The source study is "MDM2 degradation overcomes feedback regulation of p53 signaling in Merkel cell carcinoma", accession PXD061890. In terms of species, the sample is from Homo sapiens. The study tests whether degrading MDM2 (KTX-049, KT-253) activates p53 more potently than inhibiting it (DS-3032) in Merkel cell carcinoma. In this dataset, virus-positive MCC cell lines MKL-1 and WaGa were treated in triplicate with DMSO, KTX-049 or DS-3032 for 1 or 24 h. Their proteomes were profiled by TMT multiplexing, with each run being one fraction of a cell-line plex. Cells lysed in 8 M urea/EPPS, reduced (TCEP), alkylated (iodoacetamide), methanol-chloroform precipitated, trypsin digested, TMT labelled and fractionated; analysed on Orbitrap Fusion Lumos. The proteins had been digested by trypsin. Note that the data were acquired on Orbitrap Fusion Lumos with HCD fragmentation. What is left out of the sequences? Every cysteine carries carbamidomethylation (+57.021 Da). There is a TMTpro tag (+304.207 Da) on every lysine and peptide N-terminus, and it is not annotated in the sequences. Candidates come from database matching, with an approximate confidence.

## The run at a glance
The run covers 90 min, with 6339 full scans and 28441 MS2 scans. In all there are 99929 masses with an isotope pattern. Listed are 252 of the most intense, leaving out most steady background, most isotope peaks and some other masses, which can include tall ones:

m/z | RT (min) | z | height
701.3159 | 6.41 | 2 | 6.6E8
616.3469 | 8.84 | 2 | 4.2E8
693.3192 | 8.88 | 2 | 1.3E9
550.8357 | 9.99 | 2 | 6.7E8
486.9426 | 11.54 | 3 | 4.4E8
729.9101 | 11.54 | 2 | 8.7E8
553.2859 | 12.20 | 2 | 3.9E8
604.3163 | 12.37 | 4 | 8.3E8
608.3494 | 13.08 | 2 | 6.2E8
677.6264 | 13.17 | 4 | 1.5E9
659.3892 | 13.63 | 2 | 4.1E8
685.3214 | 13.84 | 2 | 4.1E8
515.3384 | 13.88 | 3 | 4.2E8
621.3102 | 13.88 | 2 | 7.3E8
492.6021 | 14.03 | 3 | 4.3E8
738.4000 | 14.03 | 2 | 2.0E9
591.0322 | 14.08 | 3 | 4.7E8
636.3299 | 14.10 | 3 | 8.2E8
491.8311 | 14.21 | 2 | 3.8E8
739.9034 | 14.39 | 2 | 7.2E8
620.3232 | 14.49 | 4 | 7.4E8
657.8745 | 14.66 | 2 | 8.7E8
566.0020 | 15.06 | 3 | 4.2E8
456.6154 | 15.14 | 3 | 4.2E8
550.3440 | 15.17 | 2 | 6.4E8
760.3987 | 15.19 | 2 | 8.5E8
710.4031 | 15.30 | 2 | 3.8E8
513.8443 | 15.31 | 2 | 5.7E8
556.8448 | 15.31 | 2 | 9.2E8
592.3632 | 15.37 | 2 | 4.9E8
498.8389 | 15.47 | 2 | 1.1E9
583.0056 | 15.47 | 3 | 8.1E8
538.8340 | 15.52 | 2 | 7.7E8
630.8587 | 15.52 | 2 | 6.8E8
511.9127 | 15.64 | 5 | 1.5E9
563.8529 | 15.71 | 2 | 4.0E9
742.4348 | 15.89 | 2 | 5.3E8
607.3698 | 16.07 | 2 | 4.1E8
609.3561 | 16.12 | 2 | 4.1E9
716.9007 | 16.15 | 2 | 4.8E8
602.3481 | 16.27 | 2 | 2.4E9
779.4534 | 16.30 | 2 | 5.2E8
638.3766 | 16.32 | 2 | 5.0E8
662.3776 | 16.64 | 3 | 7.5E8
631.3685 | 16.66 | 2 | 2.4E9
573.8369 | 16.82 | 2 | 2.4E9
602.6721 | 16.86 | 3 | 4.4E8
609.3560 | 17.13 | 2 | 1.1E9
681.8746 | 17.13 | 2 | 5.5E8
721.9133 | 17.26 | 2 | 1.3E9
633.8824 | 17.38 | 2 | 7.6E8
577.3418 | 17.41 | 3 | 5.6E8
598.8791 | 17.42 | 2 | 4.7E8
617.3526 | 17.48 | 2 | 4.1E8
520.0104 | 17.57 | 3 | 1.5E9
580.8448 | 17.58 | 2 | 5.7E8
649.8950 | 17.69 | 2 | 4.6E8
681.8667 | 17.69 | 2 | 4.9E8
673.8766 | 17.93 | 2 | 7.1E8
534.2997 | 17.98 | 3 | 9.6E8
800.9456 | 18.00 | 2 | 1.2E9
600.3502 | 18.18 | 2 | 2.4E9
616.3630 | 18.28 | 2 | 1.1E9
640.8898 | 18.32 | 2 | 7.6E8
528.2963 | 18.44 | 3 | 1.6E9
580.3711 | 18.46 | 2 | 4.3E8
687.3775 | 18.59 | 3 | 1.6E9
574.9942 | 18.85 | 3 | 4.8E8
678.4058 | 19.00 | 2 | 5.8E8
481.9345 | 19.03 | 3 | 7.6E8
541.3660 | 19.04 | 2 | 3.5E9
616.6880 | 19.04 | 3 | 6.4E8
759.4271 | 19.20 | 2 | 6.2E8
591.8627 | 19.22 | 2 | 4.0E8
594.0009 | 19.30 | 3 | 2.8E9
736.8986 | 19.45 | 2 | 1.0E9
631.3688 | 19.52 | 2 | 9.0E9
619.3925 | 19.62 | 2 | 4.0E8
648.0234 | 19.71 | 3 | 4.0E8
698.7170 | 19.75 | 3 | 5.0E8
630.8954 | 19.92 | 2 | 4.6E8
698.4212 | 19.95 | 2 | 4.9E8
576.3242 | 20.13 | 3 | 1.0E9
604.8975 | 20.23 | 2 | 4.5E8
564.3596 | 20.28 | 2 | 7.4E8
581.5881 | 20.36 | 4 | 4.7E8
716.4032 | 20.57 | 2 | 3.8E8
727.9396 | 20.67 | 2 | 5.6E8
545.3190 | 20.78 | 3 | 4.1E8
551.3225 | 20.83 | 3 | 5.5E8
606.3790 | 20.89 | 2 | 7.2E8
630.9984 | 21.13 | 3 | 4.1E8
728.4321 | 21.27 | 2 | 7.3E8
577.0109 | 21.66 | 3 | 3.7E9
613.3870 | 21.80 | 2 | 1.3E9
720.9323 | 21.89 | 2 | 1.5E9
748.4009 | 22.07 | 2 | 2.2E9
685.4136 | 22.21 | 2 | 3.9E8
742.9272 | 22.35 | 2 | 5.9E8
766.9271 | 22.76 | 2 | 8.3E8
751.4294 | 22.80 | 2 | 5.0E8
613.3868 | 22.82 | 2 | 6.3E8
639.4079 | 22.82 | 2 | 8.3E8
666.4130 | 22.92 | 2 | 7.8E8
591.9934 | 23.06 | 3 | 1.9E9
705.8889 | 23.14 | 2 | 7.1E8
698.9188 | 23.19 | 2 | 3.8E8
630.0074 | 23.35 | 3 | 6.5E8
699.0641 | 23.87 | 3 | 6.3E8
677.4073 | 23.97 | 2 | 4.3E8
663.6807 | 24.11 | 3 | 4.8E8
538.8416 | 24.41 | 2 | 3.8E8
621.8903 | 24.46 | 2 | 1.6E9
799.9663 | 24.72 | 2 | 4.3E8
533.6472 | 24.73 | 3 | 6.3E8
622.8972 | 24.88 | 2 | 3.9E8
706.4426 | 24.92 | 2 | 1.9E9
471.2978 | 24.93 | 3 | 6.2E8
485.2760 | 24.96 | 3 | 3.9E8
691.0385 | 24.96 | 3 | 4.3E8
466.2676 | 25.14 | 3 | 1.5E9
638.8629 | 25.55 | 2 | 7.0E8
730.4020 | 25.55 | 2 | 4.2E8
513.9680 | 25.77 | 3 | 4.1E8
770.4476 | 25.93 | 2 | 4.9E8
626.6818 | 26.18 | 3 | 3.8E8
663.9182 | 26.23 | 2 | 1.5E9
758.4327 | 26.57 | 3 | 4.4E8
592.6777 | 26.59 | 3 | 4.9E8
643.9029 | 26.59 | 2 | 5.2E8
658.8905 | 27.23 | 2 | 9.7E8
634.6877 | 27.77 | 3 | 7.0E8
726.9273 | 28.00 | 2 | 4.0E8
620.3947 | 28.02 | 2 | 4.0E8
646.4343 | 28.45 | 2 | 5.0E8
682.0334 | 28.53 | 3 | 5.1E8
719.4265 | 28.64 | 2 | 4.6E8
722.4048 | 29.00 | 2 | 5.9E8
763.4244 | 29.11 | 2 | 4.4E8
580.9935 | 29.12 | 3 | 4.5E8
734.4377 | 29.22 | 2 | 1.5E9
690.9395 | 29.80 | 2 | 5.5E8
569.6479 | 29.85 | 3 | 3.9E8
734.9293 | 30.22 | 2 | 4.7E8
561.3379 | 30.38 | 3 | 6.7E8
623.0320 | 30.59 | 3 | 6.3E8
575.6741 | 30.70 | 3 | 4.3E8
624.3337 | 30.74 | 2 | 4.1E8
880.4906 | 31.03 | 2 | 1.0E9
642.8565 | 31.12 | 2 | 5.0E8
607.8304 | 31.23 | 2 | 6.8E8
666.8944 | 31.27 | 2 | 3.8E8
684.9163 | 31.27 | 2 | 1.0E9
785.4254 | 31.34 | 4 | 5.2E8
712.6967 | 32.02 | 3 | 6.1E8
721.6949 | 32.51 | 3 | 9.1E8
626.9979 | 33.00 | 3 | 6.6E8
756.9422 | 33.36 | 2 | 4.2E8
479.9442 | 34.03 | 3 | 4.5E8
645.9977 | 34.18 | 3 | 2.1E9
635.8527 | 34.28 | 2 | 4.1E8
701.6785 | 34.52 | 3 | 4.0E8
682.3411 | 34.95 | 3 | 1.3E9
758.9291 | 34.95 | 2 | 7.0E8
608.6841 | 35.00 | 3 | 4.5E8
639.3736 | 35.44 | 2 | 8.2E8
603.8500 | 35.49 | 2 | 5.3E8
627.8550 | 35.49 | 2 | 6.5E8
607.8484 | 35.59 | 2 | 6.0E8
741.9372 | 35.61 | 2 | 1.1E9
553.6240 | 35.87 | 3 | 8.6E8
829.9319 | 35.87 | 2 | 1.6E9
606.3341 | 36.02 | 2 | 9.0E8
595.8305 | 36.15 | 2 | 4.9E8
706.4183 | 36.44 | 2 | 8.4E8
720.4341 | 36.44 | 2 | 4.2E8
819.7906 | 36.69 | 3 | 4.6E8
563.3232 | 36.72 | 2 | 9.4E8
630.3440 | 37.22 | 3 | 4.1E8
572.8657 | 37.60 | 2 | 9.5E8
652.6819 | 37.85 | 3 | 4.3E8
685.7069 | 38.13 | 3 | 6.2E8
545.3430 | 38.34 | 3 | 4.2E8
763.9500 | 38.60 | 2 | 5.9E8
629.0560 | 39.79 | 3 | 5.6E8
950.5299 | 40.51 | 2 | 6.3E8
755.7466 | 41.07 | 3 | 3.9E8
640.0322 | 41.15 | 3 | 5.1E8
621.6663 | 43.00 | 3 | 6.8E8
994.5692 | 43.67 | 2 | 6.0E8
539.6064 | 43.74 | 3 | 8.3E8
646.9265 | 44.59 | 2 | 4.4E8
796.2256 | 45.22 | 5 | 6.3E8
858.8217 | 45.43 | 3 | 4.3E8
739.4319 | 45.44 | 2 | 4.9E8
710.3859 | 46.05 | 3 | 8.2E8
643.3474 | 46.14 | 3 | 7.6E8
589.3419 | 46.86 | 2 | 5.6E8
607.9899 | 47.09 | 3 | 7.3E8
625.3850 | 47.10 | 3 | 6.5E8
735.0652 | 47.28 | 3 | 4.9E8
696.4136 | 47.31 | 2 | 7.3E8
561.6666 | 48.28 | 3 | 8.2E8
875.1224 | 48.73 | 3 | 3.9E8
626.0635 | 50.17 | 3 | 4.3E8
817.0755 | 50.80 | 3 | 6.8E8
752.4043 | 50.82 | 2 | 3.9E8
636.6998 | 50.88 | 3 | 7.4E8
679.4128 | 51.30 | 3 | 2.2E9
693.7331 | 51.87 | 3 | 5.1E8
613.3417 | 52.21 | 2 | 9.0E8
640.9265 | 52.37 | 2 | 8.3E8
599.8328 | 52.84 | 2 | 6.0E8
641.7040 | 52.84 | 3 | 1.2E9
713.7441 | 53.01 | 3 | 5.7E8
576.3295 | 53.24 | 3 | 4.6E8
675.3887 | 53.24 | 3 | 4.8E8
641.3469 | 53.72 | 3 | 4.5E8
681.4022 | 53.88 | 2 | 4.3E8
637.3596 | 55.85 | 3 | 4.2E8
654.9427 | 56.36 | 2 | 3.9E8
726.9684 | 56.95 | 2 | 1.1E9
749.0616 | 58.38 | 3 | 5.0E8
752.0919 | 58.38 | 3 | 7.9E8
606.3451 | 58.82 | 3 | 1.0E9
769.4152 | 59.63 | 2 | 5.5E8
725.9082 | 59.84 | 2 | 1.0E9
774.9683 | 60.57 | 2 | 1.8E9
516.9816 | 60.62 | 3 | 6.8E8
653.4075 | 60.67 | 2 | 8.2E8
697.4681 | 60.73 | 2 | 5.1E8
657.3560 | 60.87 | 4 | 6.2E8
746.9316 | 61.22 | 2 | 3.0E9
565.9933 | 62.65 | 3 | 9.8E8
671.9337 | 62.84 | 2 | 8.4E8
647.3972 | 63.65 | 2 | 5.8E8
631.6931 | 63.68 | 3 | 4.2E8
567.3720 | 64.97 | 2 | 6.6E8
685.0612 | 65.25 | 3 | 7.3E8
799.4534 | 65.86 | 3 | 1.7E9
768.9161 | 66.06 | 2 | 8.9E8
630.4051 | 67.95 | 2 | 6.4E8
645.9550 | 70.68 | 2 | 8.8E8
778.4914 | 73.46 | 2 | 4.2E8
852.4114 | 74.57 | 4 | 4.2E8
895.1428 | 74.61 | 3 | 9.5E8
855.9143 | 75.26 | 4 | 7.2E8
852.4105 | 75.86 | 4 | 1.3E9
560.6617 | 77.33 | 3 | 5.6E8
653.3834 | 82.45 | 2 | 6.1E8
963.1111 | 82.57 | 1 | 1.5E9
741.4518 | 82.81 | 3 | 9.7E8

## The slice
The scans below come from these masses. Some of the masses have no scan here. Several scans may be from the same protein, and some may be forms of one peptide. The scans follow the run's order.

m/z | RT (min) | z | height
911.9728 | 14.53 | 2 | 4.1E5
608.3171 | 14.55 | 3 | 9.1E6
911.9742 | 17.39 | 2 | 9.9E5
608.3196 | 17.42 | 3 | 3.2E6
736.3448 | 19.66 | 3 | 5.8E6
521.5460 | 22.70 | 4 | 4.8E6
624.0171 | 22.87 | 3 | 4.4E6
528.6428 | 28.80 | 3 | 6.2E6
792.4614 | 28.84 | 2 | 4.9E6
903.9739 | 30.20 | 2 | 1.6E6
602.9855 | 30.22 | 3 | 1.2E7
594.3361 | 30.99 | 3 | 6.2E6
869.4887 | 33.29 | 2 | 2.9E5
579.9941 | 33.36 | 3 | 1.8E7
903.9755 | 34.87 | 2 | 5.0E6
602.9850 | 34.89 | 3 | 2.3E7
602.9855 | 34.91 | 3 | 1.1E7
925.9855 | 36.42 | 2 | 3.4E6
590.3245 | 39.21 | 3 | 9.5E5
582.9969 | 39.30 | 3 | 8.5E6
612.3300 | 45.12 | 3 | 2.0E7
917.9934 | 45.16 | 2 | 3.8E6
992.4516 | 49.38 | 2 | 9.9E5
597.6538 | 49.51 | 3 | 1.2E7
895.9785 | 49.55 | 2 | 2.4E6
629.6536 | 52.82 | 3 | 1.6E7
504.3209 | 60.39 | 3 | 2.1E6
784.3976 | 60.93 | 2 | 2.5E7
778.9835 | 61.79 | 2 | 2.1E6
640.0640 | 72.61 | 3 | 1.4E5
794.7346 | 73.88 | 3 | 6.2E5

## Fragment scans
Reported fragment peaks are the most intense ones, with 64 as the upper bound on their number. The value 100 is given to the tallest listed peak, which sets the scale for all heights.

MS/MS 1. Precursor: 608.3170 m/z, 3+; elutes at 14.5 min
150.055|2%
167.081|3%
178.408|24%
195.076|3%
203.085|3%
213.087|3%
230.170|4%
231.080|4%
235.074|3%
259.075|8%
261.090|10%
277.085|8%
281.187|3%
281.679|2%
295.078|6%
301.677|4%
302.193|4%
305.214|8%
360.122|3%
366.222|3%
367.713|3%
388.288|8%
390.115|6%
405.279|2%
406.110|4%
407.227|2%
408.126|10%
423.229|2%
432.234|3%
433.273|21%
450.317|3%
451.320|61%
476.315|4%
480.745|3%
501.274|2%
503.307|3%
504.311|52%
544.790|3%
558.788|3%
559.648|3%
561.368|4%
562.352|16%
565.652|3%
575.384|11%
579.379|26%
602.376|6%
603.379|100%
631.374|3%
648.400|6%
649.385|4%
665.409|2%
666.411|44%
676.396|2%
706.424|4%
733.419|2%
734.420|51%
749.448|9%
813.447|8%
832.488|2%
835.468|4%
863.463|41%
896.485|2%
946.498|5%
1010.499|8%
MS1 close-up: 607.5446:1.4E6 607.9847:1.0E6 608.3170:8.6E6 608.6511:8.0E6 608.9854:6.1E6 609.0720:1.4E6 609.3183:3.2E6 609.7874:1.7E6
Peak annotations: y1 451.320 | y2 579.379 | y3 666.411 | y4 813.447 | y4^2 407.227 | y5^2 480.745 | b1 433.273 | b2 504.311 | b3 603.379 | b4 734.420 | b5 863.463 | b6 1010.499 | y2-H2O 561.368 | y2-NH3 562.352 | y2-NH3^2 281.679 | y3-H2O 648.400 | y3-NH3 649.385 | y4-CH4SO 749.448 | y5-CH4SO 896.485 | b6-CH4SO 946.498 | a1 405.279 | a2 476.315 | a3 575.384 | a4 706.424 | a5 835.468 | int(M(+15.99)S) 235.074 | int(EM(+15.99)-H2O) 259.075 | int(ME) 261.090 | int(EM(+15.99)) 277.085 | int(M(+15.99)M(+15.99)) 295.078 | int(MEM(+15.99)-H2O) 390.115 | int(MEM(+15.99)) 408.126 | intact tag 305.214
Sequence: QAVMEM(+15.99)M(+15.99)SQK (very high, 99%)
From: Prefoldin subunit 5 (PFDN5, Q99471)

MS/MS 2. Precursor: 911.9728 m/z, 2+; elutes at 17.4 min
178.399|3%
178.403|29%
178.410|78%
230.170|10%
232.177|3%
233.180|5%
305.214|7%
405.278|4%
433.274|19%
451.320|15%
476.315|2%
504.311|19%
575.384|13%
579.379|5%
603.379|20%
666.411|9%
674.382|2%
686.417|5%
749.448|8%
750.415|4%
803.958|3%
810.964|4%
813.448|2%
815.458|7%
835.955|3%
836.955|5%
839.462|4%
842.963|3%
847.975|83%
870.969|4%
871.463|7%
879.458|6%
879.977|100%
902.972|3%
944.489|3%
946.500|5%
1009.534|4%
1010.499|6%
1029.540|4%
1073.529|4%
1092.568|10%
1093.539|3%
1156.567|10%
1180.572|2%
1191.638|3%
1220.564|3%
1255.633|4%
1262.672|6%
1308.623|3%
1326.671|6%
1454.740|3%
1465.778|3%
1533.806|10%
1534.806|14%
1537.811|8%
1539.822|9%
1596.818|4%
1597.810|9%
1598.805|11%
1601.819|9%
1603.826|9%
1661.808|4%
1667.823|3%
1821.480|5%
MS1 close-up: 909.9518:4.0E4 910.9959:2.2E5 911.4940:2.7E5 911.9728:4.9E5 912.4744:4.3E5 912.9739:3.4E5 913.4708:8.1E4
Same neutral mass as scan 1, in a different charge state, but 3 min later. A modification may sit on another residue here, which would move the fragments between the two sites. Recurring here: that scan's b1, b2, b3, b6, y1, y2, y3 and y4.
Peak annotations: y1 451.320 | y2 579.379 | y3 666.411 | y4 813.448 | y5 944.489 | y6 1073.529 | y7 1220.564 | b1 433.274 | b2 504.311 | b3 603.379 | b4 750.415 | b5 879.458 | b6 1010.499 | y4-CH4SO 749.448 | y6-CH4SO 1009.534 | y7-CH4SO 1156.567 | y8-CH4SO 1255.633 | y9-CH4SO 1326.671 | b4-CH4SO 686.417 | b5-CH4SO 815.458 | b6-CH4SO 946.500 | b7-CH4SO 1093.539 | b8-CH4SO 1180.572 | b9-CH4SO 1308.623 | a1 405.278 | a2 476.315 | a3 575.384 | p-CH4SO^2 879.977 | p-H2O^2 902.972 | intact tag 305.214
Sequence: QAVM(+15.99)EMM(+15.99)SQK (very high, 99%)
From: Prefoldin subunit 5 (PFDN5, Q99471)

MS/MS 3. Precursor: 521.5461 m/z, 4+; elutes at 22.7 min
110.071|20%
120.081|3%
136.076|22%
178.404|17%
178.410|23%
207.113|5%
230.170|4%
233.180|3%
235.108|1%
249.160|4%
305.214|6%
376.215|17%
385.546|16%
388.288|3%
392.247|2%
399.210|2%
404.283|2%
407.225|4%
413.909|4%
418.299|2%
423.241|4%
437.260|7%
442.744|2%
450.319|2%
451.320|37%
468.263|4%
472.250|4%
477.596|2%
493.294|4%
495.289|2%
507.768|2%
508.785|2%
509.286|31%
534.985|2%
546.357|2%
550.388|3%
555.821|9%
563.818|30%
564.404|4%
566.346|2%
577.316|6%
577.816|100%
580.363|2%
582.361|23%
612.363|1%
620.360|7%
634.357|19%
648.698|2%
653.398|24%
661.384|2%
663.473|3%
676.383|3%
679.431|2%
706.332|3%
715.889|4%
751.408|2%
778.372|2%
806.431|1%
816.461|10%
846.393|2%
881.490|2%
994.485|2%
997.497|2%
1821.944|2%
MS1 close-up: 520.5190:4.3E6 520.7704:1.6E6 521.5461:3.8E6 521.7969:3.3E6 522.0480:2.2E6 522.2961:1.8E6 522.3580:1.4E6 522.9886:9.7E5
Peak annotations: y1 451.320 | y2 582.361 | y3 653.398 | y4 816.461 | b1 404.283 | b5^2 437.260 | b7^2 509.286 | b8^2 577.816 | b8^3 385.546 | b9^2 634.357 | b9^3 423.241 | b10^2 715.889 | b10^3 477.596 | b11^2 751.408 | int(YA-CO) 207.113 | int(YA) 235.108 | Imm-H 110.071 | Imm-Y 136.076 | intact tag 305.214
Sequence: VTRPDSGHLYAMK (very high, 99%)
From: Ribosomal protein S6 kinase alpha-1 (RPS6KA1, Q15418)

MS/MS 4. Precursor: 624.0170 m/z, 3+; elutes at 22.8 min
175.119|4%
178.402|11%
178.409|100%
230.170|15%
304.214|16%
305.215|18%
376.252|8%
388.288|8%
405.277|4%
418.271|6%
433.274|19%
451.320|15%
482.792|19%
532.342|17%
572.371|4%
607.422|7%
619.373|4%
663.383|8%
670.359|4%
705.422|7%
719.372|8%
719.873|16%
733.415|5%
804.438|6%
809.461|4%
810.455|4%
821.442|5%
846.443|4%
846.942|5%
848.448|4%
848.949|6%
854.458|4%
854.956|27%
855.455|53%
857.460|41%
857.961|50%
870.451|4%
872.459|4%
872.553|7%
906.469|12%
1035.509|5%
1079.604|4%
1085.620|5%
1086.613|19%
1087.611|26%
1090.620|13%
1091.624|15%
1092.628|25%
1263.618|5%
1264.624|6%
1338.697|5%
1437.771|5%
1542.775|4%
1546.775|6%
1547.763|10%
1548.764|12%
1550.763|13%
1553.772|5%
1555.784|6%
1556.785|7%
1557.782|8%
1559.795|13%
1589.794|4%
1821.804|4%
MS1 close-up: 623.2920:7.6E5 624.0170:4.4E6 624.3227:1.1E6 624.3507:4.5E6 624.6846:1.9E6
Peak annotations: y1 451.320 | y2 607.422 | y2^2 304.214 | y4^2 418.271 | y5^2 482.792 | y6 1079.604 | y8 1338.697 | y9 1437.771 | b1 433.274 | b2 532.342 | b3 663.383 | b5 906.469 | b6 1035.509 | b8 1263.618 | y3-NH3 705.422 | a1 405.277 | intact tag 305.215 | b8 iso1 1264.624
Sequence: QVMQDELDRK (very high, 99%)
From: Unconventional myosin-Va (MYO5A, Q9Y4I1)

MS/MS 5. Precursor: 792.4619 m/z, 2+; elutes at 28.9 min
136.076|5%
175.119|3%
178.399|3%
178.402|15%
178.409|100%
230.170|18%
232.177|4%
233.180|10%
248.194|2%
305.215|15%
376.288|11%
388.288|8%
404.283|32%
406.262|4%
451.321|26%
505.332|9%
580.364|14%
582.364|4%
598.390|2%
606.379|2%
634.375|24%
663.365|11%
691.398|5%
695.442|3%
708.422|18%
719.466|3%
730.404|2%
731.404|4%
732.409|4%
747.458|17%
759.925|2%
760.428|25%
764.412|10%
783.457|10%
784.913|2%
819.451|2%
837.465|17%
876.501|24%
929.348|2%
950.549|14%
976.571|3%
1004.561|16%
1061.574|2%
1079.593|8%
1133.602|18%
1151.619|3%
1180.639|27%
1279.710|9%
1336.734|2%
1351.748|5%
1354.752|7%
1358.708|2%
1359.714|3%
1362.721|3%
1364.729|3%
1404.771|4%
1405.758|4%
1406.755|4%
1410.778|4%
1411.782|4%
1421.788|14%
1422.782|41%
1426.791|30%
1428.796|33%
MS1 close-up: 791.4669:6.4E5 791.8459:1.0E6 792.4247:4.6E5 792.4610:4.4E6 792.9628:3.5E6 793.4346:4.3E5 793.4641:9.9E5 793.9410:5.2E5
Peak annotations: y1 451.321 | y2 580.364 | y3 708.422 | y4 837.465 | y5 950.549 | y6 1079.593 | y7 1180.639 | b1 404.283 | b2 505.332 | b3 634.375 | b4 747.458 | b5 876.501 | b6 1004.561 | b7 1133.602 | y3-NH3 691.398 | y4-H2O 819.451 | y6-H2O 1061.574 | a1 376.288 | a3 606.379 | a4 719.466 | a6 976.571 | p-H2O^2 783.457 | intact tag 305.215
Sequence: VTELEQEK (very high, 99%)
From: Unconventional myosin-Va (MYO5A, Q9Y4I1)

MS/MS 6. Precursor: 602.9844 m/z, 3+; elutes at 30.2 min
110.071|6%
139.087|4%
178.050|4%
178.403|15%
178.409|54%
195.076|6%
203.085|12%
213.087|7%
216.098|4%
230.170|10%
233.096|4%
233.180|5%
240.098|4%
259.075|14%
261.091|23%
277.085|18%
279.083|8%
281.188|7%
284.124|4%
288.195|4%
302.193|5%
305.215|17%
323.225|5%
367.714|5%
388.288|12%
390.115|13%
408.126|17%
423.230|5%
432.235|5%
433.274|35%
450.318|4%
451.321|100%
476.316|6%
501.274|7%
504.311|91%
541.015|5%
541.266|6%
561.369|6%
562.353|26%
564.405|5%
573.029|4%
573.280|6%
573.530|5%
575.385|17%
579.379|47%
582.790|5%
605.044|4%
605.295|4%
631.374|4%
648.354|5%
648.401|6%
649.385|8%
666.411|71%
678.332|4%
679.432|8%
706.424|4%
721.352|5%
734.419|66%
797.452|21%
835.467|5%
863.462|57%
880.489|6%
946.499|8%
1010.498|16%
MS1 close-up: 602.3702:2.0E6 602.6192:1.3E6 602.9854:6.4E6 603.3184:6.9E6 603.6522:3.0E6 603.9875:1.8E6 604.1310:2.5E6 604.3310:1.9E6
Compared with scan 1, this peptide measures about 16.00 Da lighter. The peaks in common include that scan's b1, b2, b4, b5, b6, y1, y2 and y3. Shifted by that mass: that scan's y4 to 797.452.
Peak annotations: y1 451.321 | y2 579.379 | y3 666.411 | y4 797.452 | b1 433.274 | b2 504.311 | b4 734.419 | b5 863.462 | b6 1010.498 | y2-H2O 561.369 | y2-NH3 562.353 | y3-H2O 648.401 | y3-NH3 649.385 | y5-CH4SO 880.489 | b6-CH4SO 946.499 | a2 476.316 | a3 575.385 | a4 706.424 | a5 835.467 | int(SQ) 216.098 | int(ME-CO) 233.096 | int(EM(+15.99)-H2O) 259.075 | int(ME) 261.091 | int(EM(+15.99)) 277.085 | int(M(+15.99)M) 279.083 | int(MEM(+15.99)-H2O) 390.115 | int(MEM(+15.99)) 408.126 | intact tag 305.215
Sequence: QAVMEM(+15.99)MSQK (very high, 99%)
From: Prefoldin subunit 5 (PFDN5, Q99471)

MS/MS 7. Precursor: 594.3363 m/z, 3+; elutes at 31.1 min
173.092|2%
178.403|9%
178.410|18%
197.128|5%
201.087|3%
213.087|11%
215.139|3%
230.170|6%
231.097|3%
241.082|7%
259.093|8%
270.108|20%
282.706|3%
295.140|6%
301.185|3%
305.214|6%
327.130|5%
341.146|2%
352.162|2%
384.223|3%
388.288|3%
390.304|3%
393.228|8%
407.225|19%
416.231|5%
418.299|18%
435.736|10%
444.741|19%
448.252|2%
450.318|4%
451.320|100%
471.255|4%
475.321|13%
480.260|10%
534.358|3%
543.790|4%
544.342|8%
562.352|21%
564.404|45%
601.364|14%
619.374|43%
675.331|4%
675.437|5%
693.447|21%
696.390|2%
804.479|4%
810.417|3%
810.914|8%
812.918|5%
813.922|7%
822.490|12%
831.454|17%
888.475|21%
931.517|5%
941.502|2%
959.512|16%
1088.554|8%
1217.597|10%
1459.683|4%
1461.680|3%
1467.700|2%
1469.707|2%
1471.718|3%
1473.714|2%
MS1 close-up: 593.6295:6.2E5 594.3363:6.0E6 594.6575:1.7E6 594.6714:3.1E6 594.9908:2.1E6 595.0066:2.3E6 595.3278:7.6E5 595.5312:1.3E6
Peak annotations: y1 451.320 | y2 564.404 | y2^2 282.706 | y3 693.447 | y4 822.490 | b1 418.299 | b2 475.321 | b3 562.352 | b4 619.374 | b6 831.454 | b7 888.475 | b8 959.512 | b9 1088.554 | b10 1217.597 | y3-H2O 675.437 | y4-H2O 804.479 | b3-H2O 544.342 | b4-H2O 601.364 | b8-H2O 941.502 | a1 390.304 | a3 534.358 | a8 931.517 | int(AE-CO) 173.092 | int(AE) 201.087 | int(PD) 213.087 | int(EE-CO) 231.097 | int(EE-H2O) 241.082 | int(EE) 259.093 | int(GPD) 270.108 | int(GPDG) 327.130 | int(PDGA) 341.146 | intact tag 305.214
Sequence: LGSGPDGAEEIK (very high, 99%)
From: Ribosomal protein S6 kinase alpha-1 (RPS6KA1, Q15418)

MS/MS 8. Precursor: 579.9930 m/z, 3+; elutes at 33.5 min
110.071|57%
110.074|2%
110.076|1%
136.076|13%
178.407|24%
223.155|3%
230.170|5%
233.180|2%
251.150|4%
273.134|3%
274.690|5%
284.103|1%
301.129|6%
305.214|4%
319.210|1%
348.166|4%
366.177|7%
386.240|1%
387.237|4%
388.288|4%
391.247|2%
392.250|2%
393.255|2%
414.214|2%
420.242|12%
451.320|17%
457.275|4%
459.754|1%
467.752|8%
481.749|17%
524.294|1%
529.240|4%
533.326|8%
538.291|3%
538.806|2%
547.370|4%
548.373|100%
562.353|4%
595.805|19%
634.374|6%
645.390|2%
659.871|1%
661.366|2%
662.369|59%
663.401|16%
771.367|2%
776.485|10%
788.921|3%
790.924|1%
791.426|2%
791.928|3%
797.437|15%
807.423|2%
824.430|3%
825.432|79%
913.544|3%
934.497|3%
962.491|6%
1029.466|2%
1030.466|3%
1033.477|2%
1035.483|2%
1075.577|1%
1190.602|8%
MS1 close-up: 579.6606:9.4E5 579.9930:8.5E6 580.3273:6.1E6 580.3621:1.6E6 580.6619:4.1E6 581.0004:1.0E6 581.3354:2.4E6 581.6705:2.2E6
Peak annotations: y1 451.320 | y2 548.373 | y2^2 274.690 | y3 663.401 | y4 776.485 | y5 913.544 | y5^2 457.275 | y6^2 538.806 | y8^2 659.871 | b1 420.242 | b2 533.326 | b3 662.369 | b4 825.432 | b5 962.491 | b5^2 481.749 | b6 1075.577 | b6^2 538.291 | b7 1190.602 | b7^2 595.805 | y3-H2O 645.390 | b4-H2O 807.423 | a1 392.250 | a3 634.374 | a4 797.437 | a5 934.497 | int(HL-CO) 223.155 | int(HL) 251.150 | int(YH-CO) 273.134 | int(YH) 301.129 | int(HLD) 366.177 | int(YHL) 414.214 | int(YHLD) 529.240 | Imm-H 110.071 | Imm-Y 136.076 | intact tag 305.214
Sequence: DLEYHLDPK (very high, 99%)
From: Unconventional myosin-Va (MYO5A, Q9Y4I1)

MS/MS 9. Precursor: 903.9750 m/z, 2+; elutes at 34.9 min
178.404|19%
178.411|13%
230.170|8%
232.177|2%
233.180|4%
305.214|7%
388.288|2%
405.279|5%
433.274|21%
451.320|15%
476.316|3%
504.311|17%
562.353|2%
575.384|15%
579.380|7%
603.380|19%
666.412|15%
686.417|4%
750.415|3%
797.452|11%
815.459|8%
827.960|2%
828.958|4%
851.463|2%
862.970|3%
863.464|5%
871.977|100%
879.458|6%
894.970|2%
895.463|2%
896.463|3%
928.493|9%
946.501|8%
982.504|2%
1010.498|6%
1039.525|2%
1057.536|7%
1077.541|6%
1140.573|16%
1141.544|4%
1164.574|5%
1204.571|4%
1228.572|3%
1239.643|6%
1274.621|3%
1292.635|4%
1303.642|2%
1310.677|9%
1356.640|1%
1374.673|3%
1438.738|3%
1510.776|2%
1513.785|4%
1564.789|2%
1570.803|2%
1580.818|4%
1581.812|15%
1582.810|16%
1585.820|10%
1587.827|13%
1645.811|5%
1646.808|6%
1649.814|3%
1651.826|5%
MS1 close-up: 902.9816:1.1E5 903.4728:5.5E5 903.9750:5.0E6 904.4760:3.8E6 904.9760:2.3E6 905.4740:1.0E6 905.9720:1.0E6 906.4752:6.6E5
The same neutral mass as scan 6, at another charge, but 5 min later. A modification may sit on another residue here, which would move the fragments between the two sites. Shared peaks include scan 6's b1, b2, b6, y1, y2, y3 and y4.
Peak annotations: y1 451.320 | y2 579.380 | y3 666.412 | y4 797.452 | y5 928.493 | y6 1057.536 | y7 1204.571 | y8 1303.642 | y9 1374.673 | b1 433.274 | b2 504.311 | b3 603.380 | b4 750.415 | b5 879.458 | b6 1010.498 | b7 1141.544 | b8 1228.572 | b9 1356.640 | y2-NH3 562.353 | y6-H2O 1039.525 | y7-CH4SO 1140.573 | y8-CH4SO 1239.643 | y9-CH4SO 1310.677 | b4-CH4SO 686.417 | b5-CH4SO 815.459 | b6-CH4SO 946.501 | b7-CH4SO 1077.541 | b8-CH4SO 1164.574 | b9-CH4SO 1292.635 | a1 405.279 | a2 476.316 | a3 575.384 | a5 851.463 | a6 982.504 | p-CH4SO^2 871.977 | p-H2O^2 894.970 | p-NH3^2 895.463 | intact tag 305.214
Sequence: QAVM(+15.99)EMMSQK (very high, 99%)
From: Prefoldin subunit 5 (PFDN5, Q99471)

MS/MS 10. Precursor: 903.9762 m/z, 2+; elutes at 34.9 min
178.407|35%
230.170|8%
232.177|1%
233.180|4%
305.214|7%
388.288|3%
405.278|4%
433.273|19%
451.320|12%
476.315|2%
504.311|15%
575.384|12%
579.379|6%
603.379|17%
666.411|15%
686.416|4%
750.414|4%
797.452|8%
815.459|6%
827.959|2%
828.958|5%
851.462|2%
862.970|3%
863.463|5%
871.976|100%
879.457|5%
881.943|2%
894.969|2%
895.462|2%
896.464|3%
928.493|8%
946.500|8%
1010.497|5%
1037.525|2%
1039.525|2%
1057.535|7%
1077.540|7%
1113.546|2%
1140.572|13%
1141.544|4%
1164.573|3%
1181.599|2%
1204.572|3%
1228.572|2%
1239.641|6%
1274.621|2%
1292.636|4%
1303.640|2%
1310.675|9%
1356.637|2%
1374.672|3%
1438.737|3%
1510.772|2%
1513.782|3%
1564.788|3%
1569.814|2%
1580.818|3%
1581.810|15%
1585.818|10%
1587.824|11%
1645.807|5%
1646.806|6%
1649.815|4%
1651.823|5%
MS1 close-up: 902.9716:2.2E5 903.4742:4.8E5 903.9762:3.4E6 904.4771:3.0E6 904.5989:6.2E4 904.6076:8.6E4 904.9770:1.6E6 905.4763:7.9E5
Same precursor as scan 9 and at about the same time. Shared peaks include scan 9's y2, y3, y4, y5, y6, y7, y8 and y9.
Peak annotations: y1 451.320 | y2 579.379 | y3 666.411 | y4 797.452 | y5 928.493 | y6 1057.535 | y7 1204.572 | y8 1303.640 | y9 1374.672 | b1 433.273 | b2 504.311 | b3 603.379 | b4 750.414 | b5 879.457 | b6 1010.497 | b7 1141.544 | b8 1228.572 | b9 1356.637 | y6-H2O 1039.525 | y7-CH4SO 1140.572 | y8-CH4SO 1239.641 | y9-CH4SO 1310.675 | b4-CH4SO 686.416 | b5-CH4SO 815.459 | b6-CH4SO 946.500 | b7-CH4SO 1077.540 | b8-CH4SO 1164.573 | b9-CH4SO 1292.636 | a1 405.278 | a2 476.315 | a3 575.384 | a5 851.462 | a7 1113.546 | p-CH4SO^2 871.976 | p-H2O^2 894.969 | p-NH3^2 895.462 | intact tag 305.214
Sequence: QAVM(+15.99)EMMSQK (very high, 99%)
From: Prefoldin subunit 5 (PFDN5, Q99471)

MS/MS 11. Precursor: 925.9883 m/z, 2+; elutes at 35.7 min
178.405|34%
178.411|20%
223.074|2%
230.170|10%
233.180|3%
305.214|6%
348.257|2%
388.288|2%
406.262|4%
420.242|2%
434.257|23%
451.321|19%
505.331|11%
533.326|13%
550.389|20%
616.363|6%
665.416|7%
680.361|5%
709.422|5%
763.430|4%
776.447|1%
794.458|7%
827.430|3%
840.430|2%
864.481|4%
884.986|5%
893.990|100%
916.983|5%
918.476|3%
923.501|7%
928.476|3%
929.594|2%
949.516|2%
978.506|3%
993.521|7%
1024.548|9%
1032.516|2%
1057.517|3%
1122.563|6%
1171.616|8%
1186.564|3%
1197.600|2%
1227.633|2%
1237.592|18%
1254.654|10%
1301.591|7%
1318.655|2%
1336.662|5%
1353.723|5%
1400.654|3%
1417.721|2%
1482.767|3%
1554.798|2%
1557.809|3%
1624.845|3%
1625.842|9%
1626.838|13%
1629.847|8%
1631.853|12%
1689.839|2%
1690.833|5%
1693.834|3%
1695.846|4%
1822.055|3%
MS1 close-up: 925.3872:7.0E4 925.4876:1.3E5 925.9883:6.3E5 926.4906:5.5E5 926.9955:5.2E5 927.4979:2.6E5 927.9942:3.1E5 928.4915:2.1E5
Peak annotations: y1 451.321 | y2 550.389 | y3 665.416 | y4 794.458 | y5 923.501 | y6 1024.548 | y7 1171.616 | y8 1318.655 | y9 1417.721 | b1 434.257 | b2 533.326 | b3 680.361 | b4 827.430 | b5 928.476 | b6 1057.517 | b7 1186.564 | b8 1301.591 | b9 1400.654 | y4-H2O 776.447 | y8-CH4SO 1254.654 | y9-CH4SO 1353.723 | b3-CH4SO 616.363 | b4-CH4SO 763.430 | b5-CH4SO 864.481 | b6-CH4SO 993.521 | b7-CH4SO 1122.563 | b8-CH4SO 1237.592 | b9-CH4SO 1336.662 | a1 406.262 | a2 505.331 | p-CH4SO^2 893.990 | p-H2O^2 916.983 | intact tag 305.214
Sequence: EVM(+15.99)FTEEDVK (very high, 99%)
From: Ribosomal protein S6 kinase alpha-1 (RPS6KA1, Q15418) (or a close relative)

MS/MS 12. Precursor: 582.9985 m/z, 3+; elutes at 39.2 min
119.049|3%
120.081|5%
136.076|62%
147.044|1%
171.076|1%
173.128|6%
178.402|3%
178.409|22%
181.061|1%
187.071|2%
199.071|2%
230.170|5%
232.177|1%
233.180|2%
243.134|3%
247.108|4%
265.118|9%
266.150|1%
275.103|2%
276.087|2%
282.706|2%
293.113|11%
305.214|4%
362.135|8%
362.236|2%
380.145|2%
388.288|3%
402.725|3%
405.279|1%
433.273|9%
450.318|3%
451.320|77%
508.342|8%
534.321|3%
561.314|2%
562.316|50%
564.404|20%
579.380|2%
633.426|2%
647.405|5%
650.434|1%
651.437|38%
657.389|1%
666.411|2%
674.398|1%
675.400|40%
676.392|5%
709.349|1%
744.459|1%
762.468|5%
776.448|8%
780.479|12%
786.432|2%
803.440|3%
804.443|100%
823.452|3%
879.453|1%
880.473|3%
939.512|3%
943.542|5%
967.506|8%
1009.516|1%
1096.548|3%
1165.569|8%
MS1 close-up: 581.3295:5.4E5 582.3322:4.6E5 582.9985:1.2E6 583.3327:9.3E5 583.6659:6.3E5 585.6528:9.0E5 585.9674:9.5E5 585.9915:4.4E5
Peak annotations: y1 451.320 | y2 564.404 | y2^2 282.706 | y3 651.437 | y4 780.479 | y5 943.542 | b1 362.236 | b2 433.273 | b3 562.316 | b4 675.400 | b5 804.443 | b6 967.506 | b7 1096.548 | y3-H2O 633.426 | y4-H2O 762.468 | b4-H2O 657.389 | b5-H2O 786.432 | b8-H2O 1165.569 | a2 405.279 | a3 534.321 | a4 647.405 | a5 776.448 | a6 939.512 | int(EL) 243.134 | int(EY-CO) 265.118 | int(EY-H2O) 275.103 | int(EY) 293.113 | int(YES-H2O) 362.135 | int(YES) 380.145 | Imm-Y 136.076 | intact tag 305.214
Sequence: GAELEYESLK (very high, 99%)
From: Unconventional myosin-Va (MYO5A, Q9Y4I1)

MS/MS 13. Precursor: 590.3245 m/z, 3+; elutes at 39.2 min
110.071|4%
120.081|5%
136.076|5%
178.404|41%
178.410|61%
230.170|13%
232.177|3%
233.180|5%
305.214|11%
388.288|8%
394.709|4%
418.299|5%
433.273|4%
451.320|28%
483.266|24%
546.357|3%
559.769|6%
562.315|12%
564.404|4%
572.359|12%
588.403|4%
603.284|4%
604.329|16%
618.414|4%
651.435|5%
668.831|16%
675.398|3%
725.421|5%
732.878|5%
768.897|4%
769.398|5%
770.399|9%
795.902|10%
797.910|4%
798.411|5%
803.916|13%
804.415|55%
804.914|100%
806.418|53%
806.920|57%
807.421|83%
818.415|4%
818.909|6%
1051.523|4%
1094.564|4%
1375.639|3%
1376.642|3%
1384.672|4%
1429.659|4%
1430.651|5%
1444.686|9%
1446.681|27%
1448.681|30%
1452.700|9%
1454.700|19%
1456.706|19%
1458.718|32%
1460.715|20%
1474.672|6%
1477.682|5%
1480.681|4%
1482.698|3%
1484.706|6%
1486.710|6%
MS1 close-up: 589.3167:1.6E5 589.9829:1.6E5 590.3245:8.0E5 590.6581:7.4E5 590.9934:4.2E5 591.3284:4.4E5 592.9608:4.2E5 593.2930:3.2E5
Peak annotations: y1 451.320 | y2 564.404 | y3 651.435 | y5^2 483.266 | y6 1094.564 | y7^2 604.329 | b2 433.273 | b3 562.315 | b4 675.398 | Imm-Y 136.076 | intact tag 305.214
Sequence: GAELEYESLK with a sodium ion in place of a proton (+21.982 Da) (unlocalised) (low, 40%)
From: Unconventional myosin-Va (MYO5A, Q9Y4I1), if the peptide is right

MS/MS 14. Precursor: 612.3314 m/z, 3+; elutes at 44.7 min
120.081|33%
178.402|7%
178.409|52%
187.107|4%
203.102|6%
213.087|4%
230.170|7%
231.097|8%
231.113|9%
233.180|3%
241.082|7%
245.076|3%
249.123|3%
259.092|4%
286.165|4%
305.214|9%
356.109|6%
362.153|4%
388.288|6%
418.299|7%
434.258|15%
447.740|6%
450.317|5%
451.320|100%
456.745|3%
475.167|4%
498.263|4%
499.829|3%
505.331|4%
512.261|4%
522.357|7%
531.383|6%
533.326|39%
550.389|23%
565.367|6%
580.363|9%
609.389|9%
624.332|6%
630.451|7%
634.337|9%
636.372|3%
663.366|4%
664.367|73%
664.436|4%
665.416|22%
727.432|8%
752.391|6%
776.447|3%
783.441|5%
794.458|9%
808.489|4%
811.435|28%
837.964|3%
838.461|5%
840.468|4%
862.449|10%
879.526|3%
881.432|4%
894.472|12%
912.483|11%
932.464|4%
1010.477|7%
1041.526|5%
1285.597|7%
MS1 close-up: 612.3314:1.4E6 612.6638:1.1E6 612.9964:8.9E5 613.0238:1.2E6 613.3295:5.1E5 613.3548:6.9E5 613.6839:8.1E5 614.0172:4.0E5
Compared with scan 11, this peptide measures about 15.99 Da lighter. The peaks in common include scan 11's b1, b2, y1, y2, y3 and y4. Moved by the same mass: that scan's b3 to 664.367, b4 to 811.435, b5 to 912.483, b6 to 1041.526, b8 to 1285.597.
Peak annotations: y1 451.320 | y2 550.389 | y3 665.416 | y4 794.458 | b1 434.258 | b2 533.326 | b3 664.367 | b4 811.435 | b5 912.483 | b6 1041.526 | b8 1285.597 | y4-H2O 776.447 | b5-H2O 894.472 | a2 505.331 | a3 636.372 | a4 783.441 | int(TE-CO) 203.102 | int(TE-H2O) 213.087 | int(TE) 231.097 | int(FT-H2O) 231.113 | int(EE-H2O) 241.082 | int(ED) 245.076 | int(FT) 249.123 | int(EE) 259.092 | int(TEED) 475.167 | Imm-F 120.081 | intact tag 305.214
Sequence: EVMFTEEDVK (very high, 99%)
From: Ribosomal protein S6 kinase alpha-1 (RPS6KA1, Q15418) (or a close relative)

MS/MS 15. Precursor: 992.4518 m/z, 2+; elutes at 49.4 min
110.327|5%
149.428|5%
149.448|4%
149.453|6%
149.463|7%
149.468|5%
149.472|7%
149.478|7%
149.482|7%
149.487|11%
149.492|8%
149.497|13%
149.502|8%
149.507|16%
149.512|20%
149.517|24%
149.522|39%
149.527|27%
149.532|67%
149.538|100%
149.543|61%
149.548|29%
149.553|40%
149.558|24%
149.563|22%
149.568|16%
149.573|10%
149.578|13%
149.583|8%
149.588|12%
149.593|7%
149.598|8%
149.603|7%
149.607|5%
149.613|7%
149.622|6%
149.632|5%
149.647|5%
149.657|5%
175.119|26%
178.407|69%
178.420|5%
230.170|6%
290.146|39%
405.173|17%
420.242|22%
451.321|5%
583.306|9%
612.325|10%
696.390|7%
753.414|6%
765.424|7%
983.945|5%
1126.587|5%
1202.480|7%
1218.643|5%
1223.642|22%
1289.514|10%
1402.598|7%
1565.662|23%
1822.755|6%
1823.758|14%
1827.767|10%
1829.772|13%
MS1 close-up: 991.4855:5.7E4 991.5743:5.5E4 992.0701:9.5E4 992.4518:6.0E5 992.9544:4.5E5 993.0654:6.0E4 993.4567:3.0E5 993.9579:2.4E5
Peak annotations: y1 175.119 | y2 290.146 | y3 405.173 | b1 420.242 | b2 583.306 | b3 696.390 | p-NH3^2 983.945
Sequence: DYLSSSFLCSDDDR (high, 90%)
From: Serine/threonine-protein kinase greatwall (MASTL, Q96GX5)

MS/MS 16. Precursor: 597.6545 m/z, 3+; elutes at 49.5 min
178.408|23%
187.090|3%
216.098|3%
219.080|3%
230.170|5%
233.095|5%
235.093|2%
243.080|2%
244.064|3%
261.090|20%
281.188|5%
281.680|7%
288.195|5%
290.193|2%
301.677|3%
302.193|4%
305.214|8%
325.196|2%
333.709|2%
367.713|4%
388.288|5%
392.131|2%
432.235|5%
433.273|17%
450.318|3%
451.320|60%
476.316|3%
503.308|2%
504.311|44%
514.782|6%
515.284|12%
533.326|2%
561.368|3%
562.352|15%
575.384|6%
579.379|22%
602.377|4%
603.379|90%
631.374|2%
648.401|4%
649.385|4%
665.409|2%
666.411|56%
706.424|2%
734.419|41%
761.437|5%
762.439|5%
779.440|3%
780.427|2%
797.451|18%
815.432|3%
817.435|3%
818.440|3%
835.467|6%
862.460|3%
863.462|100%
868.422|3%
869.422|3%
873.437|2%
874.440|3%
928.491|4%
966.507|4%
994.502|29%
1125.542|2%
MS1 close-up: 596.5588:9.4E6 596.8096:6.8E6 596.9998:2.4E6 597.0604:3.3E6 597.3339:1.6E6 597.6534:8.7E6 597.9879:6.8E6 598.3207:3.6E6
Against scan 6, this peptide measures about 15.99 Da lighter. Shared peaks include that scan's b1, b2, b4, b5, y1, y2, y3 and y4. Moved by the same mass: that scan's b6 to 994.502.
Peak annotations: y1 451.320 | y2 579.379 | y2^2 290.193 | y3 666.411 | y3^2 333.709 | y4 797.451 | y5 928.491 | b1 433.273 | b2 504.311 | b3 603.379 | b4 734.419 | b5 863.462 | b6 994.502 | b7 1125.542 | y2-H2O 561.368 | y2-NH3 562.352 | y2-NH3^2 281.680 | y3-H2O 648.401 | y3-NH3 649.385 | y3-NH3^2 325.196 | y4-H2O 779.440 | y4-NH3 780.427 | a2 476.316 | a3 575.384 | a4 706.424 | a5 835.467 | a6 966.507 | int(SQ) 216.098 | int(MS) 219.080 | int(ME-CO) 233.095 | int(ME-H2O) 243.080 | int(ME) 261.090 | int(MEM) 392.131 | intact tag 305.214
Sequence: QAVMEMMSQK (very high, 99%)
From: Prefoldin subunit 5 (PFDN5, Q99471)

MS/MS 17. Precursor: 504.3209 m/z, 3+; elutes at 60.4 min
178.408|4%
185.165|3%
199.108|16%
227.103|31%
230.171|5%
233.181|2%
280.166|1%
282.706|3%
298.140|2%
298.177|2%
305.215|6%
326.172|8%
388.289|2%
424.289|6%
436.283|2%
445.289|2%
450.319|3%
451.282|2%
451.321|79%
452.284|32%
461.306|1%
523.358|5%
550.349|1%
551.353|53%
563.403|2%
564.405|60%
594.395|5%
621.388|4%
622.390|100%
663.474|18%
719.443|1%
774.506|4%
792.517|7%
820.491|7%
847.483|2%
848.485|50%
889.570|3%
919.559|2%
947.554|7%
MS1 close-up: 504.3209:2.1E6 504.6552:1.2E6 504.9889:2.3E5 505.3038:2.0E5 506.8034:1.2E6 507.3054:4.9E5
Peak annotations: y1 451.321 | y2 564.405 | y2^2 282.706 | y3 663.474 | y4 792.517 | y5 889.570 | y5^2 445.289 | b1 452.284 | b2 551.353 | b3 622.390 | b4 719.443 | b5 848.485 | b6 947.554 | y4-H2O 774.506 | y5-H2O^2 436.283 | a1 424.289 | a2 523.358 | a3 594.395 | a5 820.491 | a6 919.559 | int(PE-CO) 199.108 | int(PE) 227.103 | int(APE) 298.140 | int(PEV) 326.172 | intact tag 305.215
Sequence: FVAPEVLK (very high, 99%)
From: Ribosomal protein S6 kinase alpha-1 (RPS6KA1, Q15418) (or a close relative)

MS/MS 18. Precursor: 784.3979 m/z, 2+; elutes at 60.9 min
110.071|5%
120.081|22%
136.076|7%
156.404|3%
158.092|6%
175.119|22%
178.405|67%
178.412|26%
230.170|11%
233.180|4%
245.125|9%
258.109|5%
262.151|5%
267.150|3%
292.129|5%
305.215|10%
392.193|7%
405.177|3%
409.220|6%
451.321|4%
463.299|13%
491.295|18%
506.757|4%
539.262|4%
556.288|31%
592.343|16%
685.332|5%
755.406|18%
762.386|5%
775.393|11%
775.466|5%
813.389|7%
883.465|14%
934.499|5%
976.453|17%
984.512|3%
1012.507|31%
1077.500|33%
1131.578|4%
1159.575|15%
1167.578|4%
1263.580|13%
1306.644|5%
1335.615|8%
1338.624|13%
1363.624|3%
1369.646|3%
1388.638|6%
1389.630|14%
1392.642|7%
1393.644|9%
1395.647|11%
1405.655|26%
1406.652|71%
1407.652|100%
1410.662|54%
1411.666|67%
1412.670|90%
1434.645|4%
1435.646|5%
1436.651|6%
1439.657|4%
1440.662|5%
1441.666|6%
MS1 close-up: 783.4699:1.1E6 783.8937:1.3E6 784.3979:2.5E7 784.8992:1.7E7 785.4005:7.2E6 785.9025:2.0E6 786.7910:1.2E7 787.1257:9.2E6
Peak annotations: y1 175.119 | y2 262.151 | y3 409.220 | y4 556.288 | y5 685.332 | y6 813.389 | y7 976.453 | y8 1077.500 | b1 491.295 | b2 592.343 | b3 755.406 | b4 883.465 | b5 1012.507 | b6 1159.575 | b7 1306.644 | y1-NH3 158.092 | y2-NH3 245.125 | y3-NH3 392.193 | a1 463.299 | a5 984.512 | a6 1131.578 | p-H2O^2 775.393 | int(QEF) 405.177 | Imm-F 120.081 | Imm-Y 136.076 | intact tag 305.215
Sequence: WTYQEFFSR (very high, 99%)
From: Unconventional myosin-Va (MYO5A, Q9Y4I1)

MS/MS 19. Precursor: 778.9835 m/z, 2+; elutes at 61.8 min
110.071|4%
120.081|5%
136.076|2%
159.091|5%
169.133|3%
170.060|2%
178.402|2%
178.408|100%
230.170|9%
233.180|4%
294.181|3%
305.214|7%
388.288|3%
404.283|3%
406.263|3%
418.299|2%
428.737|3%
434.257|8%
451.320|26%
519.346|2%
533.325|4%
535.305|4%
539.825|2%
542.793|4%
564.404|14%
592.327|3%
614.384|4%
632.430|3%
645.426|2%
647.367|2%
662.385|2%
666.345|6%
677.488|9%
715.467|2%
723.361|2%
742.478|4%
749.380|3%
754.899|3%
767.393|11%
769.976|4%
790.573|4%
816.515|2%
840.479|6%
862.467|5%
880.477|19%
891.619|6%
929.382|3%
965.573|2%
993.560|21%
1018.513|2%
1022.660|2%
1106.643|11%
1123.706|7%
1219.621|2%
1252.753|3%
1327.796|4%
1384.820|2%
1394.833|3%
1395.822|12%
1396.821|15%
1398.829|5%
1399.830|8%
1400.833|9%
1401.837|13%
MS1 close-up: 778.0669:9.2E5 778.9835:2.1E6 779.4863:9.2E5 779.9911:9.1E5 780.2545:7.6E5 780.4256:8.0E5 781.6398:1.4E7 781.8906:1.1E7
Peak annotations: y1 451.320 | y2 564.404 | y3 677.488 | y4 790.573 | y5 891.619 | y6 1022.660 | y7 1123.706 | b1 434.257 | b2 535.305 | b3 666.345 | b4 767.393 | b5 880.477 | b6 993.560 | b7 1106.643 | b4-H2O 749.380 | b5-H2O 862.467 | a1 406.263 | p-H2O^2 769.976 | intact tag 305.214
Sequence: ETMTLILK (very high, 99%)
From: Ribosomal protein S6 kinase alpha-1 (RPS6KA1, Q15418)

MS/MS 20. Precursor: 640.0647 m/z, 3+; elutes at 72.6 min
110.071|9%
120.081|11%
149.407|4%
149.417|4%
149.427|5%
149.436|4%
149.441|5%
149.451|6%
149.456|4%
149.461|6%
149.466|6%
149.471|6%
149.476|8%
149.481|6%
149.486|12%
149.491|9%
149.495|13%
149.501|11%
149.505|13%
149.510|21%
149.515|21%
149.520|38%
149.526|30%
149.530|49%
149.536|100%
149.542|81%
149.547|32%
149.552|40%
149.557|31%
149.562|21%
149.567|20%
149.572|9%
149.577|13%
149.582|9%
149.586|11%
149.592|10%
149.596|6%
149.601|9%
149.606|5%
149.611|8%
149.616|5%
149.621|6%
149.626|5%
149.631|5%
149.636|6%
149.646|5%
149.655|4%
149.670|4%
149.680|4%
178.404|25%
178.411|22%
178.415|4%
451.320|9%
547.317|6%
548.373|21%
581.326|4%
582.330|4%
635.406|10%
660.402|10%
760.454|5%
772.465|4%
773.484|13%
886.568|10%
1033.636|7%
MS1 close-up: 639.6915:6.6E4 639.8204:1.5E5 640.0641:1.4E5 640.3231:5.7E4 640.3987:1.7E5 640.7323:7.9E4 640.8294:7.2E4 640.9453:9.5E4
Peak annotations: y1 451.320 | y2 548.373 | y3 635.406 | y4 772.465 | b2 547.317 | b3 660.402 | b4 773.484 | b5 886.568 | b6 1033.636 | Imm-H 110.071 | Imm-F 120.081
Sequence: QNLLIFLHSPK (high, 90%)
From: KICSTOR complex protein SZT2 (SZT2, Q5T011)

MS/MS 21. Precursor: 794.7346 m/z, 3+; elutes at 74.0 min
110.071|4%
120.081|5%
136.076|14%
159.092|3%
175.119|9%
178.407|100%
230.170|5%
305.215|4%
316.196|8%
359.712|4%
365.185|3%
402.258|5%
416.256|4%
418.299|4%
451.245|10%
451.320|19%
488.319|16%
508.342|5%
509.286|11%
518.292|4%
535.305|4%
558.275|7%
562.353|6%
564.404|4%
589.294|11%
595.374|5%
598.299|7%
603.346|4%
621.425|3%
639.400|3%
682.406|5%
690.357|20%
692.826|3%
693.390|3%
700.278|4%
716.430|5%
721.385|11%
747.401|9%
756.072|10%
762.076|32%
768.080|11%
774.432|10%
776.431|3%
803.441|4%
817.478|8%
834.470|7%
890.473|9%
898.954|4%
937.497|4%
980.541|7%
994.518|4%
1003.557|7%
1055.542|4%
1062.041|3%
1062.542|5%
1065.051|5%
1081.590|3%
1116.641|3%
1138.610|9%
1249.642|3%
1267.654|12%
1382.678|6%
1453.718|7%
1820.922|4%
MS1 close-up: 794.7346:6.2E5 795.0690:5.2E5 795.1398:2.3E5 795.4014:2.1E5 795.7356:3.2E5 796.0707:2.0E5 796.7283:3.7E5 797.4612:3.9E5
Peak annotations: y1 175.119 | y4 488.319 | y5 603.346 | y6 716.430 | y7 817.478 | y8 980.541 | y9 1081.590 | y10 1138.610 | y11 1267.654 | y12 1382.678 | y13 1453.718 | b3^2 365.185 | b7^2 558.275 | y11-H2O 1249.642 | b3-H3PO4^2 316.196 | b4-H3PO4^2 359.712 | b5-H3PO4^2 416.256 | b7-H3PO4^2 509.286 | b10-H2O^2 692.826 | b14-H3PO4^2 898.954 | p-H3PO4^3 762.076 | Imm-Y 136.076 | intact tag 305.215
Sequence: RTS(+79.97)SIADEGTYTLDSILR (high, 90%); RT(+79.97)SSIADEGTYTLDSILR (very low, 10%)
Same sequence; the site is what is uncertain.
From: Unconventional myosin-Va (MYO5A, Q9Y4I1)

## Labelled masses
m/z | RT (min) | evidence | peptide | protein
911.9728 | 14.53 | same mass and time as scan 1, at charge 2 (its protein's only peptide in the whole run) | QAVMEM(+15.99)M(+15.99)SQK | PFDN5 (rests on one peptide)
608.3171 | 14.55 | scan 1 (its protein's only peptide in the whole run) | QAVMEM(+15.99)M(+15.99)SQK | PFDN5 (rests on one peptide)
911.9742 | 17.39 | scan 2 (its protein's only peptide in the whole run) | QAVM(+15.99)EMM(+15.99)SQK | PFDN5 (rests on one peptide)
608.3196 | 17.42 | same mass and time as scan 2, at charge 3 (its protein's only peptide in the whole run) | QAVM(+15.99)EMM(+15.99)SQK | PFDN5 (rests on one peptide)
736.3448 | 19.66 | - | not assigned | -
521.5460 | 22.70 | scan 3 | VTRPDSGHLYAMK | RPS6KA1
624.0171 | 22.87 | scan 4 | QVMQDELDRK | MYO5A
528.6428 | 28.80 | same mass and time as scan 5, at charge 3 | VTELEQEK | MYO5A
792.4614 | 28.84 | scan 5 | VTELEQEK | MYO5A
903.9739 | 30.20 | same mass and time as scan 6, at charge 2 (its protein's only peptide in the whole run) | QAVMEM(+15.99)MSQK | PFDN5 (rests on one peptide)
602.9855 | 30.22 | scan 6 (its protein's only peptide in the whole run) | QAVMEM(+15.99)MSQK | PFDN5 (rests on one peptide)
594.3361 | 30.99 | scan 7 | LGSGPDGAEEIK | RPS6KA1
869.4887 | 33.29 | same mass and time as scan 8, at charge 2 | DLEYHLDPK | MYO5A
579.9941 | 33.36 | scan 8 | DLEYHLDPK | MYO5A
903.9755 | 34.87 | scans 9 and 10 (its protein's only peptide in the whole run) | QAVM(+15.99)EMMSQK | PFDN5 (rests on one peptide)
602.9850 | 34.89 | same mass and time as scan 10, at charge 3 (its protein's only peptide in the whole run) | QAVM(+15.99)EMMSQK | PFDN5 (rests on one peptide)
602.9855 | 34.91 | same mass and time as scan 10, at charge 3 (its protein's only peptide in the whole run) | QAVM(+15.99)EMMSQK | PFDN5 (rests on one peptide)
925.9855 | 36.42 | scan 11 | EVM(+15.99)FTEEDVK | RPS6KA1 (or a close relative)
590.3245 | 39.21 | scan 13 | GAELEYESLK with a sodium ion in place of a proton (+21.982 Da) (unlocalised) (only a guess) | MYO5A, if the peptide is right
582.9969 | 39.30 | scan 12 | GAELEYESLK | MYO5A
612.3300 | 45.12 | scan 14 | EVMFTEEDVK | RPS6KA1 (or a close relative)
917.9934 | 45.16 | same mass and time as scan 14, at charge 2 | EVMFTEEDVK | RPS6KA1 (or a close relative)
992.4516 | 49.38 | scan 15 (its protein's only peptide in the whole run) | DYLSSSFLCSDDDR | MASTL (rests on one peptide)
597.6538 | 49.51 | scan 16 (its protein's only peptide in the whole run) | QAVMEMMSQK | PFDN5 (rests on one peptide)
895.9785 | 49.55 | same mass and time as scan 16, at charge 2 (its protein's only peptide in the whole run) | QAVMEMMSQK | PFDN5 (rests on one peptide)
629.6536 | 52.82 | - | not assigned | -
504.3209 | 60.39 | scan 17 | FVAPEVLK | RPS6KA1 (or a close relative)
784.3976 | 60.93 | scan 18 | WTYQEFFSR | MYO5A
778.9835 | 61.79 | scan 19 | ETMTLILK | RPS6KA1
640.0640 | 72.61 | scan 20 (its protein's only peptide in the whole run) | QNLLIFLHSPK | SZT2 (rests on one peptide)
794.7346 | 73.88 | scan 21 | RTS(+79.97)SIADEGTYTLDSILR (site uncertain) | MYO5A

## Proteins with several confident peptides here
- Scans 3, 7, 11, 14, 17 and 19: 5 peptides of Ribosomal protein S6 kinase alpha-1 (RPS6KA1, Q15418). These scans cover residues 82-94, 156-165, 269-276, 305-316 and 580-587 of its 735 residues. 2 of the peptides could also come from a close relative.
- Scans 4, 5, 8, 12, 18 and 21: 6 peptides of Unconventional myosin-Va (MYO5A, Q9Y4I1). These scans cover residues 47-55, 701-709, 1162-1179, 1198-1207 and 1649-1666 of its 1855 residues. Scan 13 may belong here too.